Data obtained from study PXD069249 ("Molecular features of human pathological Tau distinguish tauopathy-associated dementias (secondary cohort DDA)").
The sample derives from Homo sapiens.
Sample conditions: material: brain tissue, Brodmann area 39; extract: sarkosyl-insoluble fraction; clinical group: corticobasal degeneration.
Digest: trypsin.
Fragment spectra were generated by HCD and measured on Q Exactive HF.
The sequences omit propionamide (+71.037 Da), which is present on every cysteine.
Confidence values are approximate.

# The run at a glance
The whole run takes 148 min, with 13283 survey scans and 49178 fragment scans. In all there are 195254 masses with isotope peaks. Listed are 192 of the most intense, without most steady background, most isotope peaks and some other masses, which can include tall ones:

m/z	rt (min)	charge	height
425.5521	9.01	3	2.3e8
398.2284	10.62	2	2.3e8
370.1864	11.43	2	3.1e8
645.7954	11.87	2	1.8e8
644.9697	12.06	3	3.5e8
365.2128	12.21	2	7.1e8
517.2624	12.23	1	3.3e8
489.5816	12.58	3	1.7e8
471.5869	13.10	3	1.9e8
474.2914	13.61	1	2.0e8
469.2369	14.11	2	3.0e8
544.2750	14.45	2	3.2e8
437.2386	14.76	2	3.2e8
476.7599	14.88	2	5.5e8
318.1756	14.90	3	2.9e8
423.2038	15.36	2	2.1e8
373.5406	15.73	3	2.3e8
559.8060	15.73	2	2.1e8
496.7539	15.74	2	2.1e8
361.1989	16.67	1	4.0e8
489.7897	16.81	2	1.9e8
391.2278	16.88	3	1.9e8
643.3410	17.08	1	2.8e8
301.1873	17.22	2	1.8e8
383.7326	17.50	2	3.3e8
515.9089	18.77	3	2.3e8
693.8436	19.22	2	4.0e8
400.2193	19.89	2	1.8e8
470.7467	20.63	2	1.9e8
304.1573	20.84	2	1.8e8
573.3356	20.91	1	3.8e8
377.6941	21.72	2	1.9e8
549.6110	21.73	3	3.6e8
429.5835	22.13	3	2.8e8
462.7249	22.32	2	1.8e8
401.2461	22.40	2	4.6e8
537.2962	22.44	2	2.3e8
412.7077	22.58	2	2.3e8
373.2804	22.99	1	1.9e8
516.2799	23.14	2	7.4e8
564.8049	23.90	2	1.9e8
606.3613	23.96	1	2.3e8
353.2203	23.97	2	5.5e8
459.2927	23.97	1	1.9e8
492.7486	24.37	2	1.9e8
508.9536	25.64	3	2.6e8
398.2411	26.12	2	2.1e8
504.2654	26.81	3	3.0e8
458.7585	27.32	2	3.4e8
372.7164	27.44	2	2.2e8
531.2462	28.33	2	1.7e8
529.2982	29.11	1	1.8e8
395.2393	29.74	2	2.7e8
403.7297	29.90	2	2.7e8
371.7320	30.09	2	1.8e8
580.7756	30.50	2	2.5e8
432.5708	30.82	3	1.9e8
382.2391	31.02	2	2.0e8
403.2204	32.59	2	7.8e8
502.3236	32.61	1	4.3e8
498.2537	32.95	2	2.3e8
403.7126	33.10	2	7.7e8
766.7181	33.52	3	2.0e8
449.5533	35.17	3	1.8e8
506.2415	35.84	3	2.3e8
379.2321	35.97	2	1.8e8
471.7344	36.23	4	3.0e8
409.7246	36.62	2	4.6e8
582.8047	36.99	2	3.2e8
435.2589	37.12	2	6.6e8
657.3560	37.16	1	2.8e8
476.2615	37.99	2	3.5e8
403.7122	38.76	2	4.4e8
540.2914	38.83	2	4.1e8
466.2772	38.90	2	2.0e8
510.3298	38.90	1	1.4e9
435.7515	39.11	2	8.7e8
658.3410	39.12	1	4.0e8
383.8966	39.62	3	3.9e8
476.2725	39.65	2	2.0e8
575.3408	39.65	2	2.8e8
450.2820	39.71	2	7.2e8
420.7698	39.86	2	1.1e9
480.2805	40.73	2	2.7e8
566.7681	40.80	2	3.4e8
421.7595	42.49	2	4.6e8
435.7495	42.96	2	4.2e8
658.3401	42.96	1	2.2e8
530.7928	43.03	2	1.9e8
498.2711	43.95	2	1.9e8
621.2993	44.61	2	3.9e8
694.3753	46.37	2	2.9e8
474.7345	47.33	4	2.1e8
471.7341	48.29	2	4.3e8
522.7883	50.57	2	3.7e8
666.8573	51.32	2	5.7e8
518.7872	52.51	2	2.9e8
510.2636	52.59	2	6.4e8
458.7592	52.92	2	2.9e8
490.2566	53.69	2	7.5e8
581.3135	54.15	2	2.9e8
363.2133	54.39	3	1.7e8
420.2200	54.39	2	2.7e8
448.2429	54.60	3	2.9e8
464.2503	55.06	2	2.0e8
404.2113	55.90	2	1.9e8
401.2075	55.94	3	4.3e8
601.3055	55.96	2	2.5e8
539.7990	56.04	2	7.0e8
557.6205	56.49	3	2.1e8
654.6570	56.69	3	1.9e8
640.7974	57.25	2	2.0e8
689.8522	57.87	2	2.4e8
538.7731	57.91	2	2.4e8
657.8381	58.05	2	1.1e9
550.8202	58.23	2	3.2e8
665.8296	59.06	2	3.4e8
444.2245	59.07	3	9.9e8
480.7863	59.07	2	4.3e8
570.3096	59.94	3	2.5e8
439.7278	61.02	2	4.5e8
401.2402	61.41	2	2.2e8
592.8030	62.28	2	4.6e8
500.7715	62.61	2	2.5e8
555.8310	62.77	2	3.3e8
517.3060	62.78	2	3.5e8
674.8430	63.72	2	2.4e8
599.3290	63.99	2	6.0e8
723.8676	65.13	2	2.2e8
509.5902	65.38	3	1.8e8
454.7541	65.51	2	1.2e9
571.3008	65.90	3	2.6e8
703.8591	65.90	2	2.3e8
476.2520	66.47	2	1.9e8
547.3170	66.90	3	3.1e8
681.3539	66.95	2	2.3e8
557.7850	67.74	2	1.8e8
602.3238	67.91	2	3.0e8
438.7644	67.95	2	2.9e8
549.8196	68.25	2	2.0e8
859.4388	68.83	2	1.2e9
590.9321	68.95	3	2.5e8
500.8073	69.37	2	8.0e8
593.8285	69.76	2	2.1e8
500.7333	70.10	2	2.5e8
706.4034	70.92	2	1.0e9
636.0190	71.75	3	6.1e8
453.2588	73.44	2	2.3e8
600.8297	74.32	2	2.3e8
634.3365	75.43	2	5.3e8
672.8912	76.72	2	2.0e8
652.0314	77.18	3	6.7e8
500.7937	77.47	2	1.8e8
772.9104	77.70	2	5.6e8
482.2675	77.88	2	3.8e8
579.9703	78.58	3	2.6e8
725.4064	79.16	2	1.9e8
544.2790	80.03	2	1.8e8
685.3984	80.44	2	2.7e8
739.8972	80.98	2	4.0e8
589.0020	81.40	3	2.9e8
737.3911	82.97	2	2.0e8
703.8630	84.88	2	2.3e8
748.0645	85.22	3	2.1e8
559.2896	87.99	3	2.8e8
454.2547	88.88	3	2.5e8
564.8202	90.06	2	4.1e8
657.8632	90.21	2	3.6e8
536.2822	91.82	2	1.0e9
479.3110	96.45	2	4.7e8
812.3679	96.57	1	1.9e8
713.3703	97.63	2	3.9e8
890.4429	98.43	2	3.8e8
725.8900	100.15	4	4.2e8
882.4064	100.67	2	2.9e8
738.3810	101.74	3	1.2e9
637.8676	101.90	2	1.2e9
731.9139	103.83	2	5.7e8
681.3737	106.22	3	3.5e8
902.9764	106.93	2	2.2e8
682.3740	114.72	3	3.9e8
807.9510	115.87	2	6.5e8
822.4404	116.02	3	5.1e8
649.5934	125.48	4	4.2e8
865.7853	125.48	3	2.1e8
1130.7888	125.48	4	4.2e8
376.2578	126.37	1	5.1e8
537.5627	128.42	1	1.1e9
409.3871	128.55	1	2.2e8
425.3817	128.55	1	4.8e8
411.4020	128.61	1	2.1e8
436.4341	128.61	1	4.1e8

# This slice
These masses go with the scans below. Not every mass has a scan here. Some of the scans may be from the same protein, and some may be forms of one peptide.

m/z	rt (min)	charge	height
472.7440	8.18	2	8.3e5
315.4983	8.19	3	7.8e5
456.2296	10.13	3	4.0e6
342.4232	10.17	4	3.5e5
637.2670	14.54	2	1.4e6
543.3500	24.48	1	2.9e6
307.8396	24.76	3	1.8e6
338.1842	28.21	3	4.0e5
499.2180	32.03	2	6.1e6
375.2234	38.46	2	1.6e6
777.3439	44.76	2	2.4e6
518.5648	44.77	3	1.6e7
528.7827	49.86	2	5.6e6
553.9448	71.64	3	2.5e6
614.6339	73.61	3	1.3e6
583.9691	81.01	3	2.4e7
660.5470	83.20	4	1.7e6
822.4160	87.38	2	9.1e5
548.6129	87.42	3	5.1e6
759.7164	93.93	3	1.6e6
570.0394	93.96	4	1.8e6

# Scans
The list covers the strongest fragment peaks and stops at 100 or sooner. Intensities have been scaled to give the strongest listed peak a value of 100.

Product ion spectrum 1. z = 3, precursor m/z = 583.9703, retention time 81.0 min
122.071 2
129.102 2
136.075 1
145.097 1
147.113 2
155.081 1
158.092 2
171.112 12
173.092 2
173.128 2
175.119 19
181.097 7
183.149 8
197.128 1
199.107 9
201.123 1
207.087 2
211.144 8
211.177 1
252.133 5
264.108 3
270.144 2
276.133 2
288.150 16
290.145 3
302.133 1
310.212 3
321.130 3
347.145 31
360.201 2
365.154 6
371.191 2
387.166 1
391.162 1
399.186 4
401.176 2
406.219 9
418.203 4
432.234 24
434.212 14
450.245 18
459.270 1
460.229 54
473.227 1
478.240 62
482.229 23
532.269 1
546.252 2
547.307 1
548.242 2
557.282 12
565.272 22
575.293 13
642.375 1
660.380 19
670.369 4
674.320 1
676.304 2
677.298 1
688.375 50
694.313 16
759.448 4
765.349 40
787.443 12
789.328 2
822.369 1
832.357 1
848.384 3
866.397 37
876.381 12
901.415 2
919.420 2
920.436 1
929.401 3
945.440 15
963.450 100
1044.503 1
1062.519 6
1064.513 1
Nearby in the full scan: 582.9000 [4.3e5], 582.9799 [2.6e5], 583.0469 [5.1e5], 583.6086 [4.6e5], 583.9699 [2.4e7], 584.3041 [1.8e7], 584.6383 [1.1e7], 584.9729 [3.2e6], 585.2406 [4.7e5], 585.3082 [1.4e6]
Peak labels: y1 +R = 175.119, y9 = 1062.519, b6 = 575.293, b7 +L = 688.375, y1-NH3 = 158.092, b6-H2O = 557.282, b7-H2O = 670.369, a2 = 129.102, a3 = 276.133
Best match: GVM[+15.9949]GTILTM[+15.9949]VRTEGPR
P(correct): 60%

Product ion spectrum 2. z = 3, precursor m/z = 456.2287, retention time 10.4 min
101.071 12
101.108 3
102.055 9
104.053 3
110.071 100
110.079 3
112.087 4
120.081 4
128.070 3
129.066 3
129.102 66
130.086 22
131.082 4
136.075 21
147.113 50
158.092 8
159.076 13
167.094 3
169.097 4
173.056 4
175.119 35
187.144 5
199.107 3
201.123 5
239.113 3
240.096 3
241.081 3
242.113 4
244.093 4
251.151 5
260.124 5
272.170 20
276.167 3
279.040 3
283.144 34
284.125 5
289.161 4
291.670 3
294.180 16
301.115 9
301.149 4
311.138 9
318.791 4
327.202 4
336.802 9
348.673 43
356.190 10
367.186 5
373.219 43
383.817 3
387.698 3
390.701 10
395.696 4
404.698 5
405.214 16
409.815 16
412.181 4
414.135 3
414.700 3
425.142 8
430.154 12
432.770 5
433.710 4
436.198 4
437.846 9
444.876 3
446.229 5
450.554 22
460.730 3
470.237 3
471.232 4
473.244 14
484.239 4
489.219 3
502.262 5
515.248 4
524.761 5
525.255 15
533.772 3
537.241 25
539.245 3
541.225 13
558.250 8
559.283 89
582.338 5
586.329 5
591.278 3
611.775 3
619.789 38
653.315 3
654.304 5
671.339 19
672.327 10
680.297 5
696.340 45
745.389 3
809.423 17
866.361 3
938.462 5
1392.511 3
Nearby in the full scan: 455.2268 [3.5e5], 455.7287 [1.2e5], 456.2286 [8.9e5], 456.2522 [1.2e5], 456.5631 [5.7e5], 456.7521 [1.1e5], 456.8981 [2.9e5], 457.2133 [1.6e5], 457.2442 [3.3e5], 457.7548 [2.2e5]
Peak labels: y1 +R = 175.119, y2 +T = 276.167, y3 +P = 373.219, y4 +E = 502.262, y5 +G = 559.283, y6 +H = 696.340, y6²⁺ = 348.673, y7 +L = 809.423, y7²⁺ = 405.214, y8 +E = 938.462, y9²⁺ +Q = 533.772, y10²⁺ +D = 591.278, y11²⁺ +G = 619.789, b3 +KGD = 301.149, b5 +QE = 558.250, b6 +L = 671.339, b7²⁺ +H = 404.698, y1-NH3 = 158.092, y3-NH3 = 356.190, y8-H2O²⁺ = 460.730, y9-H2O²⁺ = 524.761, y9-NH3²⁺ = 525.255, b2-NH3 = 169.097, b3-H2O = 283.144, b3-NH3 = 284.125, b4-NH3 = 412.181, b5-NH3 = 541.225, b6-H2O = 653.315, b6-NH3 = 654.304, b7-H2O²⁺ = 395.696, b9-NH3²⁺ = 489.219, a1 = 101.108, precursor-NH3³⁺ = 450.554, int(GD) = 173.056, int(PT) = 199.107, int(DQ) = 244.093, int(LH) = 251.151, int(GDQ) = 301.115, int(GDQE) = 430.154, immonium Q = 101.071, immonium E = 102.055, immonium H = 110.071, immonium R-NH3 = 112.087
Best match: KGDQELHGEPTR
P(correct): 99%

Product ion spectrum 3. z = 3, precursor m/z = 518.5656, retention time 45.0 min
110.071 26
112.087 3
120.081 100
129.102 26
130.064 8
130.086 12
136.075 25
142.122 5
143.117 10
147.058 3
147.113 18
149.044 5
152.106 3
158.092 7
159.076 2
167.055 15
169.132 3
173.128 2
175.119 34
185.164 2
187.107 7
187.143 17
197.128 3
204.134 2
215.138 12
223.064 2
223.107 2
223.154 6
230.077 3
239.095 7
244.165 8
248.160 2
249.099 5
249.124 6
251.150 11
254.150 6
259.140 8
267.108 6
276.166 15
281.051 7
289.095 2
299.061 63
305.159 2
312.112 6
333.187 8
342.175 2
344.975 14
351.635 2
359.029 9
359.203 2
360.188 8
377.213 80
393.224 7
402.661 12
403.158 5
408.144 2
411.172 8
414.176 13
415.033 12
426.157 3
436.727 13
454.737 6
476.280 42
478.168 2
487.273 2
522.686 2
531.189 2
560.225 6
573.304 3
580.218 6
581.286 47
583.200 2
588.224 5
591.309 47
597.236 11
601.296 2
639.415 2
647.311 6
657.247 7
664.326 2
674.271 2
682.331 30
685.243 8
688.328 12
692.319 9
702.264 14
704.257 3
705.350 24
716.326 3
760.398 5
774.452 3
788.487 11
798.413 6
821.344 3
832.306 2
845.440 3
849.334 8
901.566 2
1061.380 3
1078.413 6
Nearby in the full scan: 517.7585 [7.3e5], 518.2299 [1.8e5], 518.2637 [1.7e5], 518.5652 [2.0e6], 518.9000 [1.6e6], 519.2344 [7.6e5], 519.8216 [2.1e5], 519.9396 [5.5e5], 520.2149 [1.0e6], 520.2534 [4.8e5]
Peak labels: y1 +R = 175.119, y2 +T = 276.166, y3 +T = 377.213, y4 +V = 476.280, y5 +D = 591.309, y6 +N = 705.350, b3 +FEH = 414.176, b4 +C = 588.224, b5 +N = 702.264, b5²⁺ = 351.635, b6 +F = 849.334, b8 +ND = 1078.413, y1-NH3 = 158.092, y2-NH3 = 259.140, y3-H2O = 359.203, y3-NH3 = 360.188, y5-H2O = 573.304, y6-NH3 = 688.328, b5-NH3 = 685.243, b6-NH3 = 832.306, b8-NH3 = 1061.380, b8-NH3²⁺ = 531.189, a2 = 249.124, a4 = 560.225, a5 = 674.271, int(ND) = 230.077, int(EH-H2O) = 249.099, int(EH) = 267.108, int(CN) = 289.095, int(HC) = 312.112, int(HCN) = 426.157, immonium H = 110.071, immonium R-NH3 = 112.087, immonium F = 120.081
Best match: FEHCNFNDVTTR
P(correct): 99%

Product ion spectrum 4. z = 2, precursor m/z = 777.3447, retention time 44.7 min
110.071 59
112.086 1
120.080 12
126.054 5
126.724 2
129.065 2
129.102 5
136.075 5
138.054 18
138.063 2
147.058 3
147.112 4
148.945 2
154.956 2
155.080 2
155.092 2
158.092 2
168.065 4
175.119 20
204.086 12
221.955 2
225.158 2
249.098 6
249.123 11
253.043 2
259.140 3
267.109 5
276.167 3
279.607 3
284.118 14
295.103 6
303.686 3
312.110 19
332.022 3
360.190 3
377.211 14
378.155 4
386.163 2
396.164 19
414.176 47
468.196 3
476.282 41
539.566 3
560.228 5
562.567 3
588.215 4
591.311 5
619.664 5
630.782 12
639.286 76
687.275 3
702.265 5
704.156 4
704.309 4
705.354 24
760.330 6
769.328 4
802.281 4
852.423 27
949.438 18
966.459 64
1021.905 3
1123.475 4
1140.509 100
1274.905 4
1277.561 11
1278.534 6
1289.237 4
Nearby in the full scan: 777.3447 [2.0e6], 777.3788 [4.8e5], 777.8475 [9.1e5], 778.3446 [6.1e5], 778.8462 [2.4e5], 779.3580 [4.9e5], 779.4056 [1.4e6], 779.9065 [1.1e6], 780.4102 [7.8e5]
The same neutral mass as scan 3, at another charge and at about the same time. The peaks in common include that scan's b4, b5, y1, y2, y3, y4, y5 and y6.
Peak labels: y1 +R = 175.119, y2 +T = 276.167, y3 +T = 377.211, y4 +V = 476.282, y5 +D = 591.311, y6 +N = 705.354, y7 +F = 852.423, y8 +N = 966.459, y9 +C = 1140.509, y10 +H = 1277.561, y10²⁺ = 639.286, b3 +FEH = 414.176, b4 +C = 588.215, b5 +N = 702.265, b10 = 1278.534, y1-NH3 = 158.092, y2-NH3 = 259.140, y3-NH3 = 360.190, y8-NH3 = 949.438, y9-NH3 = 1123.475, y10-NH3²⁺ = 630.782, b3-H2O = 396.164, a2 = 249.123, a4 = 560.228, int(EH-H2O) = 249.098, int(EH) = 267.109, int(HC-CO) = 284.118, int(HC) = 312.110, immonium H = 110.071, immonium R-NH3 = 112.086, immonium F = 120.080
Best match: FEHCNFNDVTTR
P(correct): 99%

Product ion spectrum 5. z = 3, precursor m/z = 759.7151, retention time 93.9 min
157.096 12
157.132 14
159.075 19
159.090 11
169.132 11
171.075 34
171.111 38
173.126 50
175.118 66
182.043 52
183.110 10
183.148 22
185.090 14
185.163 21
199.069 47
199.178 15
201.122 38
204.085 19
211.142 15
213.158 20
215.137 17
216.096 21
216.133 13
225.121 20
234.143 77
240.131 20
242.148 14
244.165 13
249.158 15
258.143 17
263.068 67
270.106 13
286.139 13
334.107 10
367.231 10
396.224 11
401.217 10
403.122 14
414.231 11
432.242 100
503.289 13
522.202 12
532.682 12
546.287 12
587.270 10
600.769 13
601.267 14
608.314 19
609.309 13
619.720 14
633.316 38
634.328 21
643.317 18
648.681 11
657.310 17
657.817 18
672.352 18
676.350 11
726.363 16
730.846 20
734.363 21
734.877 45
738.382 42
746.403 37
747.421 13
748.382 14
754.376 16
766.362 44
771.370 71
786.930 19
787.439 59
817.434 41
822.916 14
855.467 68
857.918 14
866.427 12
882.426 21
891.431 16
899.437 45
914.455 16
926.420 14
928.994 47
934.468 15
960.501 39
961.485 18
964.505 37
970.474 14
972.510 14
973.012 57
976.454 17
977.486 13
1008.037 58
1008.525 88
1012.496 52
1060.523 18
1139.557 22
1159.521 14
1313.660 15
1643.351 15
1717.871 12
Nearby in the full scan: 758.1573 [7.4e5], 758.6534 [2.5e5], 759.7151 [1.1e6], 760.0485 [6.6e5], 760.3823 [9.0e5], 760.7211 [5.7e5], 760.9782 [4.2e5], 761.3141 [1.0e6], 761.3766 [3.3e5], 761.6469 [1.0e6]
Peak labels: y2 +SK = 234.143, y4 +PT = 432.242, y5 +N = 546.287, y6 +S = 633.316, y7 +L = 746.403, y8 +A = 817.434, y9 +F = 964.505, y14²⁺ = 786.930, y15²⁺ +H = 855.467, y16²⁺ +F = 928.994, y17²⁺ +S = 972.510, y17³⁺ = 648.681, y18²⁺ +A = 1008.037, y18³⁺ = 672.352, b2 +DM[+15.9949] = 263.068, b3 +A = 334.107, b10²⁺ = 600.769, b11²⁺ +I = 657.310, b12²⁺ +F = 730.846, b13²⁺ +A = 766.362, b14²⁺ +L = 822.916, b15²⁺ +S = 866.427, y2-H2O = 216.133, y3-H2O²⁺ = 159.090, y4-H2O = 414.231, b2-CH4SO = 199.069, b3-CH4SO = 270.106, b4-H2O = 403.122, b15-NH3²⁺ = 857.918, b16-H2O²⁺ = 914.455, precursor-CH4SO³⁺ = 738.382, int(PTS) = 286.139, b10²⁺ isotope = 601.267, b11²⁺ isotope = 657.817
Best match: DM[+15.9949]ASFHERPIIFALSNPTSK
P(correct): 99%

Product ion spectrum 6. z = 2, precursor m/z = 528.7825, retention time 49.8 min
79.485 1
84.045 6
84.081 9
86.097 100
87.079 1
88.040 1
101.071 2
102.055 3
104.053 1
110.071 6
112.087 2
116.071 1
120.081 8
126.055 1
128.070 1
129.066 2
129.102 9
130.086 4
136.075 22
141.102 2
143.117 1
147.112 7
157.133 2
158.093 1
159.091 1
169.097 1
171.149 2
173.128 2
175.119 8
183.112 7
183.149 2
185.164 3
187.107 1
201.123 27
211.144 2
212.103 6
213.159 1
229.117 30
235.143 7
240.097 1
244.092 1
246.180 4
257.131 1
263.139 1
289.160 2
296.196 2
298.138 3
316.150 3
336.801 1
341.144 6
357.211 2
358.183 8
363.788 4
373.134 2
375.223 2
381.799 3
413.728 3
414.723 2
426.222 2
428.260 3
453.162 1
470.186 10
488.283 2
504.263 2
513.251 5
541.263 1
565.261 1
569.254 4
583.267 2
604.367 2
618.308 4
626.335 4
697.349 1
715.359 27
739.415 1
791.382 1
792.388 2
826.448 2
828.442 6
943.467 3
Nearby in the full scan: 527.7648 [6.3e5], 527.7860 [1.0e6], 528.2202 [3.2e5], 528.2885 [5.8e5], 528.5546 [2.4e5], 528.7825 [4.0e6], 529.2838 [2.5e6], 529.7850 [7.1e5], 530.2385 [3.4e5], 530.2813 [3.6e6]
Peak labels: y1 +K = 147.112, y2 +V = 246.180, y3 +E = 375.223, y4 +E = 504.263, y5 +N = 618.308, y6 +P = 715.359, y6²⁺ = 358.183, y7 +L = 828.442, y7²⁺ = 414.723, y8 +D = 943.467, b2 +ID = 229.117, y1-H2O = 129.102, y1-NH3 = 130.086, y3-H2O = 357.211, y6-H2O = 697.349, a2 = 201.123, int(LP-CO) = 183.149, int(LP) = 211.144, int(PN) = 212.103, int(NE) = 244.092, int(PNE) = 341.144, int(NEE) = 373.134, int(PNEE) = 470.186, int(PNEEV) = 569.254, immonium E-H2O = 84.045, immonium K-NH3 = 84.081, immonium L/I = 86.097, immonium D = 88.040, immonium E = 102.055
Best match: IDLPNEEVK
P(correct): 99%

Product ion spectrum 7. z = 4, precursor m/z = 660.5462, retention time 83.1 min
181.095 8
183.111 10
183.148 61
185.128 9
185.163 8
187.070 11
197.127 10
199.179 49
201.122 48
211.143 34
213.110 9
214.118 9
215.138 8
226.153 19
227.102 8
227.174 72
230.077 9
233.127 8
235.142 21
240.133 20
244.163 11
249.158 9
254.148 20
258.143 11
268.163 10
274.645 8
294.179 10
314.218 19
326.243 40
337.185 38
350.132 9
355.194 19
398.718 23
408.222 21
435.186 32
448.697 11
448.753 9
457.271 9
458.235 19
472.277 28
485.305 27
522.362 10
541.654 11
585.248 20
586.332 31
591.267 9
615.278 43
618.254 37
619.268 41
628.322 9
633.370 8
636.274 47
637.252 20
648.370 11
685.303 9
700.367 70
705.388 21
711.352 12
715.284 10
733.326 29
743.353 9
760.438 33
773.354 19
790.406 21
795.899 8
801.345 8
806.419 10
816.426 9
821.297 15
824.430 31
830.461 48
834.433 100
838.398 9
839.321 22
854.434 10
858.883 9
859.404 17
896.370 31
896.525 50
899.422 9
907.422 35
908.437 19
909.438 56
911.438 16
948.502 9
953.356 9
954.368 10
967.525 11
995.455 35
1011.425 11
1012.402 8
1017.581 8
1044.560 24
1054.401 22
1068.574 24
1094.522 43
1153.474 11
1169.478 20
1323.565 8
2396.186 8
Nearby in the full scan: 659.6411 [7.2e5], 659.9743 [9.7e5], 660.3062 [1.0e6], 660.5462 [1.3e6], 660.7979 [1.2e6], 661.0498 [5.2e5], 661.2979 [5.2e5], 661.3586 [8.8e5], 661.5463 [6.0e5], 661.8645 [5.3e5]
Peak labels: no assignments
Best match: no peptide assigned

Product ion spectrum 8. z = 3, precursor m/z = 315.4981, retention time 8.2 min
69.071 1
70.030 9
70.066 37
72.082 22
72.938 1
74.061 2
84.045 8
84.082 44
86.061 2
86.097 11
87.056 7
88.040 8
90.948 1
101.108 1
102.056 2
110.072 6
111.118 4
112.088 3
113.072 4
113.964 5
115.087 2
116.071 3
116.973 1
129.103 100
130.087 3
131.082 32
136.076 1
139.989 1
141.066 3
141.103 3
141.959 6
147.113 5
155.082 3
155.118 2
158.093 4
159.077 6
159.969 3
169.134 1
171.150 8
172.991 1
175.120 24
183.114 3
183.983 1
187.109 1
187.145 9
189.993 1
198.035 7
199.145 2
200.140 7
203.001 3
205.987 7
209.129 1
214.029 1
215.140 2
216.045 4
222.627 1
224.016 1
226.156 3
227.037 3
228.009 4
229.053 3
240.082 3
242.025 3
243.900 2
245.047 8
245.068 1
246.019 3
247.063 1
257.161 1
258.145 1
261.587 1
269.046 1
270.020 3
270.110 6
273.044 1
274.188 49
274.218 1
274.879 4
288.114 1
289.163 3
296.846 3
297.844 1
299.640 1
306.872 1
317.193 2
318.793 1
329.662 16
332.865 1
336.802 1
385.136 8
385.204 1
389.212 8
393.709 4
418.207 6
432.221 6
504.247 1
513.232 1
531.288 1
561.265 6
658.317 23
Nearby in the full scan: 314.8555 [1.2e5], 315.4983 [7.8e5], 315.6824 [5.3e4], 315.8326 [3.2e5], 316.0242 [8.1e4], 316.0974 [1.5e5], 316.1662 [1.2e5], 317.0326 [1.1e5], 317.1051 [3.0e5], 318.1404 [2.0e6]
Peak labels: y1 +R = 175.120, y2 +V = 274.188, y3 +D = 389.212, y4 +D = 504.247, y5 +G = 561.265, y6 +P = 658.317, y6²⁺ = 329.662, y7²⁺ +K = 393.709, b2 +SA = 159.077, y1-NH3 = 158.093, y2-NH3 = 257.161, b2-H2O = 141.066, a2 = 131.082, int(PGD) = 270.110, int(PGDD) = 385.136, immonium P = 70.066, immonium V = 72.082, immonium K-NH3 = 84.082, immonium D = 88.040, immonium K = 101.108, immonium R-NH3 = 112.088
Best match: SAKPGDDVR
P(correct): 99%

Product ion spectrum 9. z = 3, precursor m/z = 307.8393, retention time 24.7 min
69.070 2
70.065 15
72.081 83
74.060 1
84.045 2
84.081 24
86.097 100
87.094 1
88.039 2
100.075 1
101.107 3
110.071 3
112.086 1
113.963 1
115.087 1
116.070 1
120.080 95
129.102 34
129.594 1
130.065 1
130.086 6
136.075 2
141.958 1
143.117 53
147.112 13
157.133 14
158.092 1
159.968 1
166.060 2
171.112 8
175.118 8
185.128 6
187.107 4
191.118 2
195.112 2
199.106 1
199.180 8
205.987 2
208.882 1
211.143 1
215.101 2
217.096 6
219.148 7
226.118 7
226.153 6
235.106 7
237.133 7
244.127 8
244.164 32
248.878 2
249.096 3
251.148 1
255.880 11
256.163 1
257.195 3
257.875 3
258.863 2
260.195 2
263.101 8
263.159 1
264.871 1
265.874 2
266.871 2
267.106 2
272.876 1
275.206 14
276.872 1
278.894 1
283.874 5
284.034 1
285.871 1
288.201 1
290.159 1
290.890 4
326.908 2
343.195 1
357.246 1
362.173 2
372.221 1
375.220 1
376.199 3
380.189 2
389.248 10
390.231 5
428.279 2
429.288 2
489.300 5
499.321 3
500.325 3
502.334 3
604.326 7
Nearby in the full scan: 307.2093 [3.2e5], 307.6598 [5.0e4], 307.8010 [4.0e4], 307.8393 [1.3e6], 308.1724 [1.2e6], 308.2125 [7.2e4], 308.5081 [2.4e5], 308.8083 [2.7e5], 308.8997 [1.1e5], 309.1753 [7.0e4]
Peak labels: y1 +K = 147.112, y1²⁺ = 74.060, y2 +K = 275.206, y3 +D = 390.231, y4 +V = 489.300, y5 +D = 604.326, y6²⁺ +F = 376.199, b2 +AV = 171.112, y1-H2O = 129.102, y1-NH3 = 130.086, y2-H2O = 257.195, y2-NH3²⁺ = 129.594, y3-H2O = 372.221, y3-NH3²⁺ = 187.107, a2 = 143.117, int(DV) = 215.101, int(FD-CO) = 235.106, int(DK) = 244.127, int(FD) = 263.101, int(VDK) = 343.195, immonium V = 72.081, immonium K-NH3 = 84.081, immonium D = 88.039, immonium K = 101.107, immonium F = 120.080
Best match: AVFDVDKK
P(correct): 99%

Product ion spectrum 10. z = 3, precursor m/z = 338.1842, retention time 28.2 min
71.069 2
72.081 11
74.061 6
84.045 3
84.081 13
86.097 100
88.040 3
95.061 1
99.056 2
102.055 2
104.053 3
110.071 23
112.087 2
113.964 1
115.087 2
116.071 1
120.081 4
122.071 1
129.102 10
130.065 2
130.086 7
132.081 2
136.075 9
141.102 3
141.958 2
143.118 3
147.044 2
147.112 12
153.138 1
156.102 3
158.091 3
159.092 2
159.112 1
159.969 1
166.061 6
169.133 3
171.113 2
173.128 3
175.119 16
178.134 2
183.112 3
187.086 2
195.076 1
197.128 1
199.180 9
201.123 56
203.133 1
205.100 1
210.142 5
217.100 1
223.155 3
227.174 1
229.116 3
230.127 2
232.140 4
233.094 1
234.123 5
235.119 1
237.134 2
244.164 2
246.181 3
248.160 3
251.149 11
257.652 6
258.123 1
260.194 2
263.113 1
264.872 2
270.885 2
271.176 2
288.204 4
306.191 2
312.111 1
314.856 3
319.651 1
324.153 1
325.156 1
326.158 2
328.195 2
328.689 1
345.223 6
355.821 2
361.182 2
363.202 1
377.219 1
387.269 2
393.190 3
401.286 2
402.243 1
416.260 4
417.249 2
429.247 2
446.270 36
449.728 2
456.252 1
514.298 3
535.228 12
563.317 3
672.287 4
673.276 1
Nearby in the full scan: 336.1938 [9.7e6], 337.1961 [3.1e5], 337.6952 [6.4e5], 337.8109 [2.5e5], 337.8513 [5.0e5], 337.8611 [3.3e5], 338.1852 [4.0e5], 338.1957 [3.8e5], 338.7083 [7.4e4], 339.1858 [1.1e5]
Peak labels: y1 +R = 175.119, y2 +G = 232.140, y3 +E = 361.182, y4 +C = 535.228, y5 +H = 672.287, y6²⁺ +L = 393.190, y7²⁺ +L = 449.728, b2 +LL = 227.174, y1-NH3 = 158.091, a2 = 199.180, immonium E-H2O = 84.045, immonium L/I = 86.097, immonium E = 102.055, immonium H = 110.071, immonium R-NH3 = 112.087
Best match: LLLHCEGR isolated at M+1
P(correct): 95%

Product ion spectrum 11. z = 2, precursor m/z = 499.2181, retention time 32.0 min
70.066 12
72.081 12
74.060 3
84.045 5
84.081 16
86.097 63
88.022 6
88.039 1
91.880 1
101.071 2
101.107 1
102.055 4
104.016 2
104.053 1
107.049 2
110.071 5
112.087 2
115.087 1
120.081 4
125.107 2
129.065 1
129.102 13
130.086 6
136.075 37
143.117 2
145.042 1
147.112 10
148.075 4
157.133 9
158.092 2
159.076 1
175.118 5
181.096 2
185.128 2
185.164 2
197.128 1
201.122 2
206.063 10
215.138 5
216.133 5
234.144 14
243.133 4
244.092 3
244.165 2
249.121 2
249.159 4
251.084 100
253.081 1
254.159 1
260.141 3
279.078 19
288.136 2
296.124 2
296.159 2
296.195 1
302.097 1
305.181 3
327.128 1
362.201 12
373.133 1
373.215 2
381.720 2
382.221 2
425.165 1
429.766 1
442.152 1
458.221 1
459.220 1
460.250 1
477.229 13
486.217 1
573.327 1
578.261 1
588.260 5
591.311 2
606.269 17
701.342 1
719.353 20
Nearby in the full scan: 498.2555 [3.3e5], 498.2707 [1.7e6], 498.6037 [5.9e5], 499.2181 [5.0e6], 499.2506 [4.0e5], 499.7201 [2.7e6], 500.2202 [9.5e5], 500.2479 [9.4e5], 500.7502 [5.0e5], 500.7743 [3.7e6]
Peak labels: y1 +R = 175.118, y4 +QEC = 606.269, y5 +L = 719.353, b2 +M[+15.9949]M = 279.078, y1-NH3 = 158.092, y4-H2O = 588.260, y5-H2O = 701.342, a2 = 251.084, immonium E-H2O = 84.045, immonium L/I = 86.097, immonium Q = 101.071, immonium E = 102.055, immonium M = 104.053, immonium R-NH3 = 112.087
Best match: M[+15.9949]MLQECR
P(correct): 55%
Alternatives: MM[+15.9949]LQECR (25%)
Localization is not certain.

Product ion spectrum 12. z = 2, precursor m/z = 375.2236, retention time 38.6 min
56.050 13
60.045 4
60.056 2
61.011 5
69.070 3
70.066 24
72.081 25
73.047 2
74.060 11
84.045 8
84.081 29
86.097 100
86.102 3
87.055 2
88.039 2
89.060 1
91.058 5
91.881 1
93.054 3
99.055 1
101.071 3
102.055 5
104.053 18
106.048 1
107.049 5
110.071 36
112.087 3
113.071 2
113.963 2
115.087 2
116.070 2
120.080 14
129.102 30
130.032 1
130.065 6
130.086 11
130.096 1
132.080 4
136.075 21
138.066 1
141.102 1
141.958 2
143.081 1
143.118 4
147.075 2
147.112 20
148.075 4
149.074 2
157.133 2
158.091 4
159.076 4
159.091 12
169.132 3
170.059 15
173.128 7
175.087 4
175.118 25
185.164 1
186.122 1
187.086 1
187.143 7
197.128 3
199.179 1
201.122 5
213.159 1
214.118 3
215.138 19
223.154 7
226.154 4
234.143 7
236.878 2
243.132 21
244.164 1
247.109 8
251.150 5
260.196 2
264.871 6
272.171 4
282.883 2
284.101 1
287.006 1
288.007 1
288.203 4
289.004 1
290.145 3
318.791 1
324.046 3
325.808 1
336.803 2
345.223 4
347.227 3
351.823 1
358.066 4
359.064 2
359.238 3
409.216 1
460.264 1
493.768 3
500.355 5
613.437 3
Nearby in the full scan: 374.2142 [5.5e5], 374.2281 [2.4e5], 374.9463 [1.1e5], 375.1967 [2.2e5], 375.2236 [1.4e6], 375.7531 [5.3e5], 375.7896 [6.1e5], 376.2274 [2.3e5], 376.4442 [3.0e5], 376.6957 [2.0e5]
Peak labels: no assignments
Best match: not identified

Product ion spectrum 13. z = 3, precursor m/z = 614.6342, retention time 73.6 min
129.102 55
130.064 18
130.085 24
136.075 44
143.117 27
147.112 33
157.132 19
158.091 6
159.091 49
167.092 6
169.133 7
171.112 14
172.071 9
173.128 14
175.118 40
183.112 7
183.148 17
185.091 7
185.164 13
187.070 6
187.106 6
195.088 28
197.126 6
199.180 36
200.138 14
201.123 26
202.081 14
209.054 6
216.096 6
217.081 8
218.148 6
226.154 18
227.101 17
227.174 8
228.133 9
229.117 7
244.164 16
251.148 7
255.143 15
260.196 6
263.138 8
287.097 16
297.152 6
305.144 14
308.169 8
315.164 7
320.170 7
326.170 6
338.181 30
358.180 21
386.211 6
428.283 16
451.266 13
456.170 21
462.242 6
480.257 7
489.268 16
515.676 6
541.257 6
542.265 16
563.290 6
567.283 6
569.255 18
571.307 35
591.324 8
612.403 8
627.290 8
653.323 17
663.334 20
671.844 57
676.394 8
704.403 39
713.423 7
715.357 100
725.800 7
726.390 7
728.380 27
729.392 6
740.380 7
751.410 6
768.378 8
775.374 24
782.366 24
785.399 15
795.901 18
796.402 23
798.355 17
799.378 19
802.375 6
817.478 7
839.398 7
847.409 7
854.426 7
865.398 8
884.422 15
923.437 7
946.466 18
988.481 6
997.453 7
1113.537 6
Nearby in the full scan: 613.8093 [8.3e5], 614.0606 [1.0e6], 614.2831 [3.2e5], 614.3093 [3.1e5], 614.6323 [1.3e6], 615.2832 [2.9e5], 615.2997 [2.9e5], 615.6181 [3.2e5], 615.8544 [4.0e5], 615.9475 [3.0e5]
Peak labels: y1 +K = 147.112, y2 +I = 260.196, y4 +DN = 489.268, y6 +PE = 715.357, y6²⁺ = 358.180, y8 +SW = 988.481, b2 +GH = 195.088, b3 +L = 308.169, b5 +AT = 480.257, b6 +M[+15.9949] = 627.290, b7 +L = 740.380, b8 +N = 854.426, y1-H2O = 129.102, y1-NH3 = 130.085, y7-NH3 = 884.422, b5-H2O = 462.242, b6-CH4SO = 563.290, b6-H2O²⁺ = 305.144, b9-H2O = 923.437, b15-H2O²⁺ = 839.398, a2 = 167.092, int(LNS) = 315.164, int(PEDN) = 456.170, int(PEDNI) = 569.255, immonium W = 159.091
Best match: GHLATM[+15.9949]LNSWPEDNIK
P(correct): 99%
Probably mixed in: SIHLSDETNLNSPIRPYENPR, 4+, precursor 613.81. Ions: y1 = 175.118, b2 = 201.123, b3 = 338.181, b4 = 451.266, b6 = 653.323, y6 = 775.374, b7 = 782.366, b9 = 997.453

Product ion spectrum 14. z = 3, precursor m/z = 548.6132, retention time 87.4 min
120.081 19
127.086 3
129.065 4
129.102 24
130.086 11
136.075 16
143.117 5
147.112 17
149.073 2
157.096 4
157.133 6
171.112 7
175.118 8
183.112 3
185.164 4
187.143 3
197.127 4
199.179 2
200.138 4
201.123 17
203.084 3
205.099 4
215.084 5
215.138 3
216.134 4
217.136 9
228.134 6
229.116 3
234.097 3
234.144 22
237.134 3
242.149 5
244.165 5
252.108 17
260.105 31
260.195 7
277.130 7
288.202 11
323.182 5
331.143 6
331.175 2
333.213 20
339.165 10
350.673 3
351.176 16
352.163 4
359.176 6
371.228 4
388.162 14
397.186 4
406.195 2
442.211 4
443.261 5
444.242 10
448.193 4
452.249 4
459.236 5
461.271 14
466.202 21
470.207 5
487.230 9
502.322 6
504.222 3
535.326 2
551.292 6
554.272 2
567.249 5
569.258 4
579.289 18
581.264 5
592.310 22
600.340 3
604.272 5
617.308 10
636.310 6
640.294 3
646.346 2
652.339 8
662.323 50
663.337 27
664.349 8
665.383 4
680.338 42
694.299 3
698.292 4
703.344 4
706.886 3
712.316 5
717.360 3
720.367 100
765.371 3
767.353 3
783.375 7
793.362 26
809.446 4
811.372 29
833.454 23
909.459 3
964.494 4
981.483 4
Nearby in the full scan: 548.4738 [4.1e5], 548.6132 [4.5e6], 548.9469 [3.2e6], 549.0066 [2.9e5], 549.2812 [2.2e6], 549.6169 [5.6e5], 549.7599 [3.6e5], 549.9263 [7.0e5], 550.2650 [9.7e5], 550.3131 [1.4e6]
Peak labels: y1 +K = 147.112, y2 +S = 234.144, y3 +V = 333.213, y4 +Q = 461.271, y5 +M = 592.310, y7 +GA = 720.367, y8 +L = 833.454, y9 +M = 964.494, b3 +GGH = 252.108, b4 +V = 351.176, b5 +D = 466.202, b6 +L = 579.289, b7 +T = 680.338, b8 +M = 811.372, b8²⁺ = 406.195, b10 +LG = 981.483, y1-H2O = 129.102, y1-NH3 = 130.086, y2-H2O = 216.134, y4-H2O = 443.261, y4-NH3 = 444.242, y7-NH3 = 703.344, b3-H2O = 234.097, b5-H2O = 448.193, b7-H2O = 662.323, b8-H2O = 793.362, b8-H2O²⁺ = 397.186, a4 = 323.182, a6 = 551.292, a7 = 652.339, a8 = 783.375, int(GA) = 129.065, int(LG-CO) = 143.117, int(LG) = 171.112, int(LT-CO) = 187.143, int(LT-H2O) = 197.127, int(QV-CO) = 200.138, int(DL-CO) = 201.123, int(AM) = 203.084, int(LT) = 215.138, int(QV) = 228.134, int(DL) = 229.116, int(HV) = 237.134, int(LGA) = 242.149, int(MQ) = 260.105, int(AMQ) = 331.143, int(HVD) = 352.163, int(MQV) = 359.176, int(GAMQ) = 388.162
Best match: GGHVDLTMLGAMQVSK
P(correct): 99%

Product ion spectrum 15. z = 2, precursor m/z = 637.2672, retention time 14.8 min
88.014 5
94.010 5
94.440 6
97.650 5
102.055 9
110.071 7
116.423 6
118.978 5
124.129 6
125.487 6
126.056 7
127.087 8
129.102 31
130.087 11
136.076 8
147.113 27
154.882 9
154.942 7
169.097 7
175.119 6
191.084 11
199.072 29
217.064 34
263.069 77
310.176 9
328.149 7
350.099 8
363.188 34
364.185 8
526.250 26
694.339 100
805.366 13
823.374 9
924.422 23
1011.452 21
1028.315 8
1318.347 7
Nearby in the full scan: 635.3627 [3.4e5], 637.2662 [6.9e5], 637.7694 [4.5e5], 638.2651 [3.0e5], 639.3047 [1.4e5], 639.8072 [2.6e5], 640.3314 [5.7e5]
Peak labels: y1 +K = 147.113, y3 +SE = 363.188, y4 +Y = 526.250, y6 +PA = 694.339, y7 +E = 823.374, y8 +T = 924.422, y9 +S = 1011.452, b2 +M[+15.9949]D = 263.069, b3 +S = 350.099, y1-H2O = 129.102, y1-NH3 = 130.087, y7-H2O = 805.366, b2-CH4SO = 199.072, int(PA) = 169.097, int(TEP) = 328.149, immonium E = 102.055, immonium Y = 136.076
Best match: M[+15.9949]DSTEPAYSEK
P(correct): 99%

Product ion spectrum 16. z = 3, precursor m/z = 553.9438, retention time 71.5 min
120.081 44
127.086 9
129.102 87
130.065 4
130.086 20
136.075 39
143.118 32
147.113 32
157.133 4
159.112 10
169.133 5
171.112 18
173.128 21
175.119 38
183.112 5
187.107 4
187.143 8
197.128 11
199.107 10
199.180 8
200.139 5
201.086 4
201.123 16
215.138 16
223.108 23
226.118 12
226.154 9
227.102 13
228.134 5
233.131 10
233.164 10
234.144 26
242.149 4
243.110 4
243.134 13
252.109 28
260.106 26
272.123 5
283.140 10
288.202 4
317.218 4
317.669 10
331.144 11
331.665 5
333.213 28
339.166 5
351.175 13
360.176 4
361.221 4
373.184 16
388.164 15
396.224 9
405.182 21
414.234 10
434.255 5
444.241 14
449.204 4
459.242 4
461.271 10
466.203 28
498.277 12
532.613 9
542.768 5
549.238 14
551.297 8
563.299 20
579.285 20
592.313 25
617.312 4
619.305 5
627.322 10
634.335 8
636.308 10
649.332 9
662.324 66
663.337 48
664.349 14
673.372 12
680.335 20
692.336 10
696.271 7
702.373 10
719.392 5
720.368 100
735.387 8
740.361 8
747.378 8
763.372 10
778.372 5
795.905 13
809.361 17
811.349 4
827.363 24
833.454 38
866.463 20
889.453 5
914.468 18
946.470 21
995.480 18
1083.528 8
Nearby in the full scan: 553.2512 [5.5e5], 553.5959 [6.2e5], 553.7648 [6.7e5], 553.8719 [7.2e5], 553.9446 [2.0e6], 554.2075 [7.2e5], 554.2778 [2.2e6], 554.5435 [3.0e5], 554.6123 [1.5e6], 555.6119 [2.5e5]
Compared with scan 14, the neutral mass is about 15.99 Da heavier. Recurring here: that scan's b7, y1, y2, y3, y4, y5, y7 and y8. Moved by the same mass: scan 14's b8 to 827.363.
Peak labels: y1 +K = 147.113, y2 +S = 234.144, y3 +V = 333.213, y4 +Q = 461.271, y5 +M = 592.313, y7 +GA = 720.368, y8 +L = 833.454, b3 +GGH = 252.109, b4 +V = 351.175, b5 +D = 466.203, b6 +L = 579.285, b7 +T = 680.335, b8 +M[+15.9949] = 827.363, y1-H2O = 129.102, y1-NH3 = 130.086, y4-NH3 = 444.241, b7-H2O = 662.324, b7-H2O²⁺ = 331.665, b8-CH4SO = 763.372, b8-H2O = 809.361, b8-H2O²⁺ = 405.182, precursor-CH4SO³⁺ = 532.613, int(LGA) = 242.149, int(GAM) = 260.106, int(AMQ) = 331.144, int(GAMQ) = 388.164
Best match: GGHVDLTM[+15.9949]LGAMQVSK
P(correct): 99%

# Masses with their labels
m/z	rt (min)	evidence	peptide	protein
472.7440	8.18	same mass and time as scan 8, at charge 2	SAKPGDDVR	OXCT1
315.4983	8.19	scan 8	SAKPGDDVR	OXCT1
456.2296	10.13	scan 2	KGDQELHGEPTR	CADM3
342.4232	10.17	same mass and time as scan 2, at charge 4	KGDQELHGEPTR	CADM3
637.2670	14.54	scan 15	M[+15.9949]DSTEPAYSEK	EEF1A2
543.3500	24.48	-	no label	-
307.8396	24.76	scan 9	AVFDVDKK	OXCT1
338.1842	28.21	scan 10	LLLHCEGR isolated at M+1	CADM3
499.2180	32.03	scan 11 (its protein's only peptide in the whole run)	M[+15.9949]MLQECR (uncertain)	FAM184B, if the peptide is right (rests on one peptide)
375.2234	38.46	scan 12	no label	-
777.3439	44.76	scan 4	FEHCNFNDVTTR	CD59
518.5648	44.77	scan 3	FEHCNFNDVTTR	CD59
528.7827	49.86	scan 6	IDLPNEEVK	SYNJ1
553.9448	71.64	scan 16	GGHVDLTM[+15.9949]LGAMQVSK	OXCT1
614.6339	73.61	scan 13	GHLATM[+15.9949]LNSWPEDNIK	ME3
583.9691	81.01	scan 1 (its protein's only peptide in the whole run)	GVM[+15.9949]GTILTM[+15.9949]VRTEGPR (uncertain)	UCP2, if the peptide is right (rests on one peptide)
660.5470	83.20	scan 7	no label	-
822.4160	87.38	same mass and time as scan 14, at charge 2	GGHVDLTMLGAMQVSK	OXCT1
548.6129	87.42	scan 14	GGHVDLTMLGAMQVSK	OXCT1
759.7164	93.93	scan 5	DM[+15.9949]ASFHERPIIFALSNPTSK	ME3
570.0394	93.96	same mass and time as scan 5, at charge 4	DM[+15.9949]ASFHERPIIFALSNPTSK	ME3

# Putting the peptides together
- Scans 2 and 10: 2 peptides of Cell adhesion molecule 3 (CADM3, Q8N126). These scans cover residues 167-178 and 250-257 of its 398 residues.
- Scans 5 and 13: 2 peptides of NADP-dependent malic enzyme, mitochondrial (ME3, Q16798). These scans cover residues 166-181 and 428-447 of its 604 residues.
- Scans 8, 9, 14 and 16: 3 peptides of Succinyl-CoA:3-ketoacid coenzyme A transferase 1, mitochondrial (OXCT1, P55809). These scans cover residues 294-302, 391-406 and 474-481 of its 520 residues.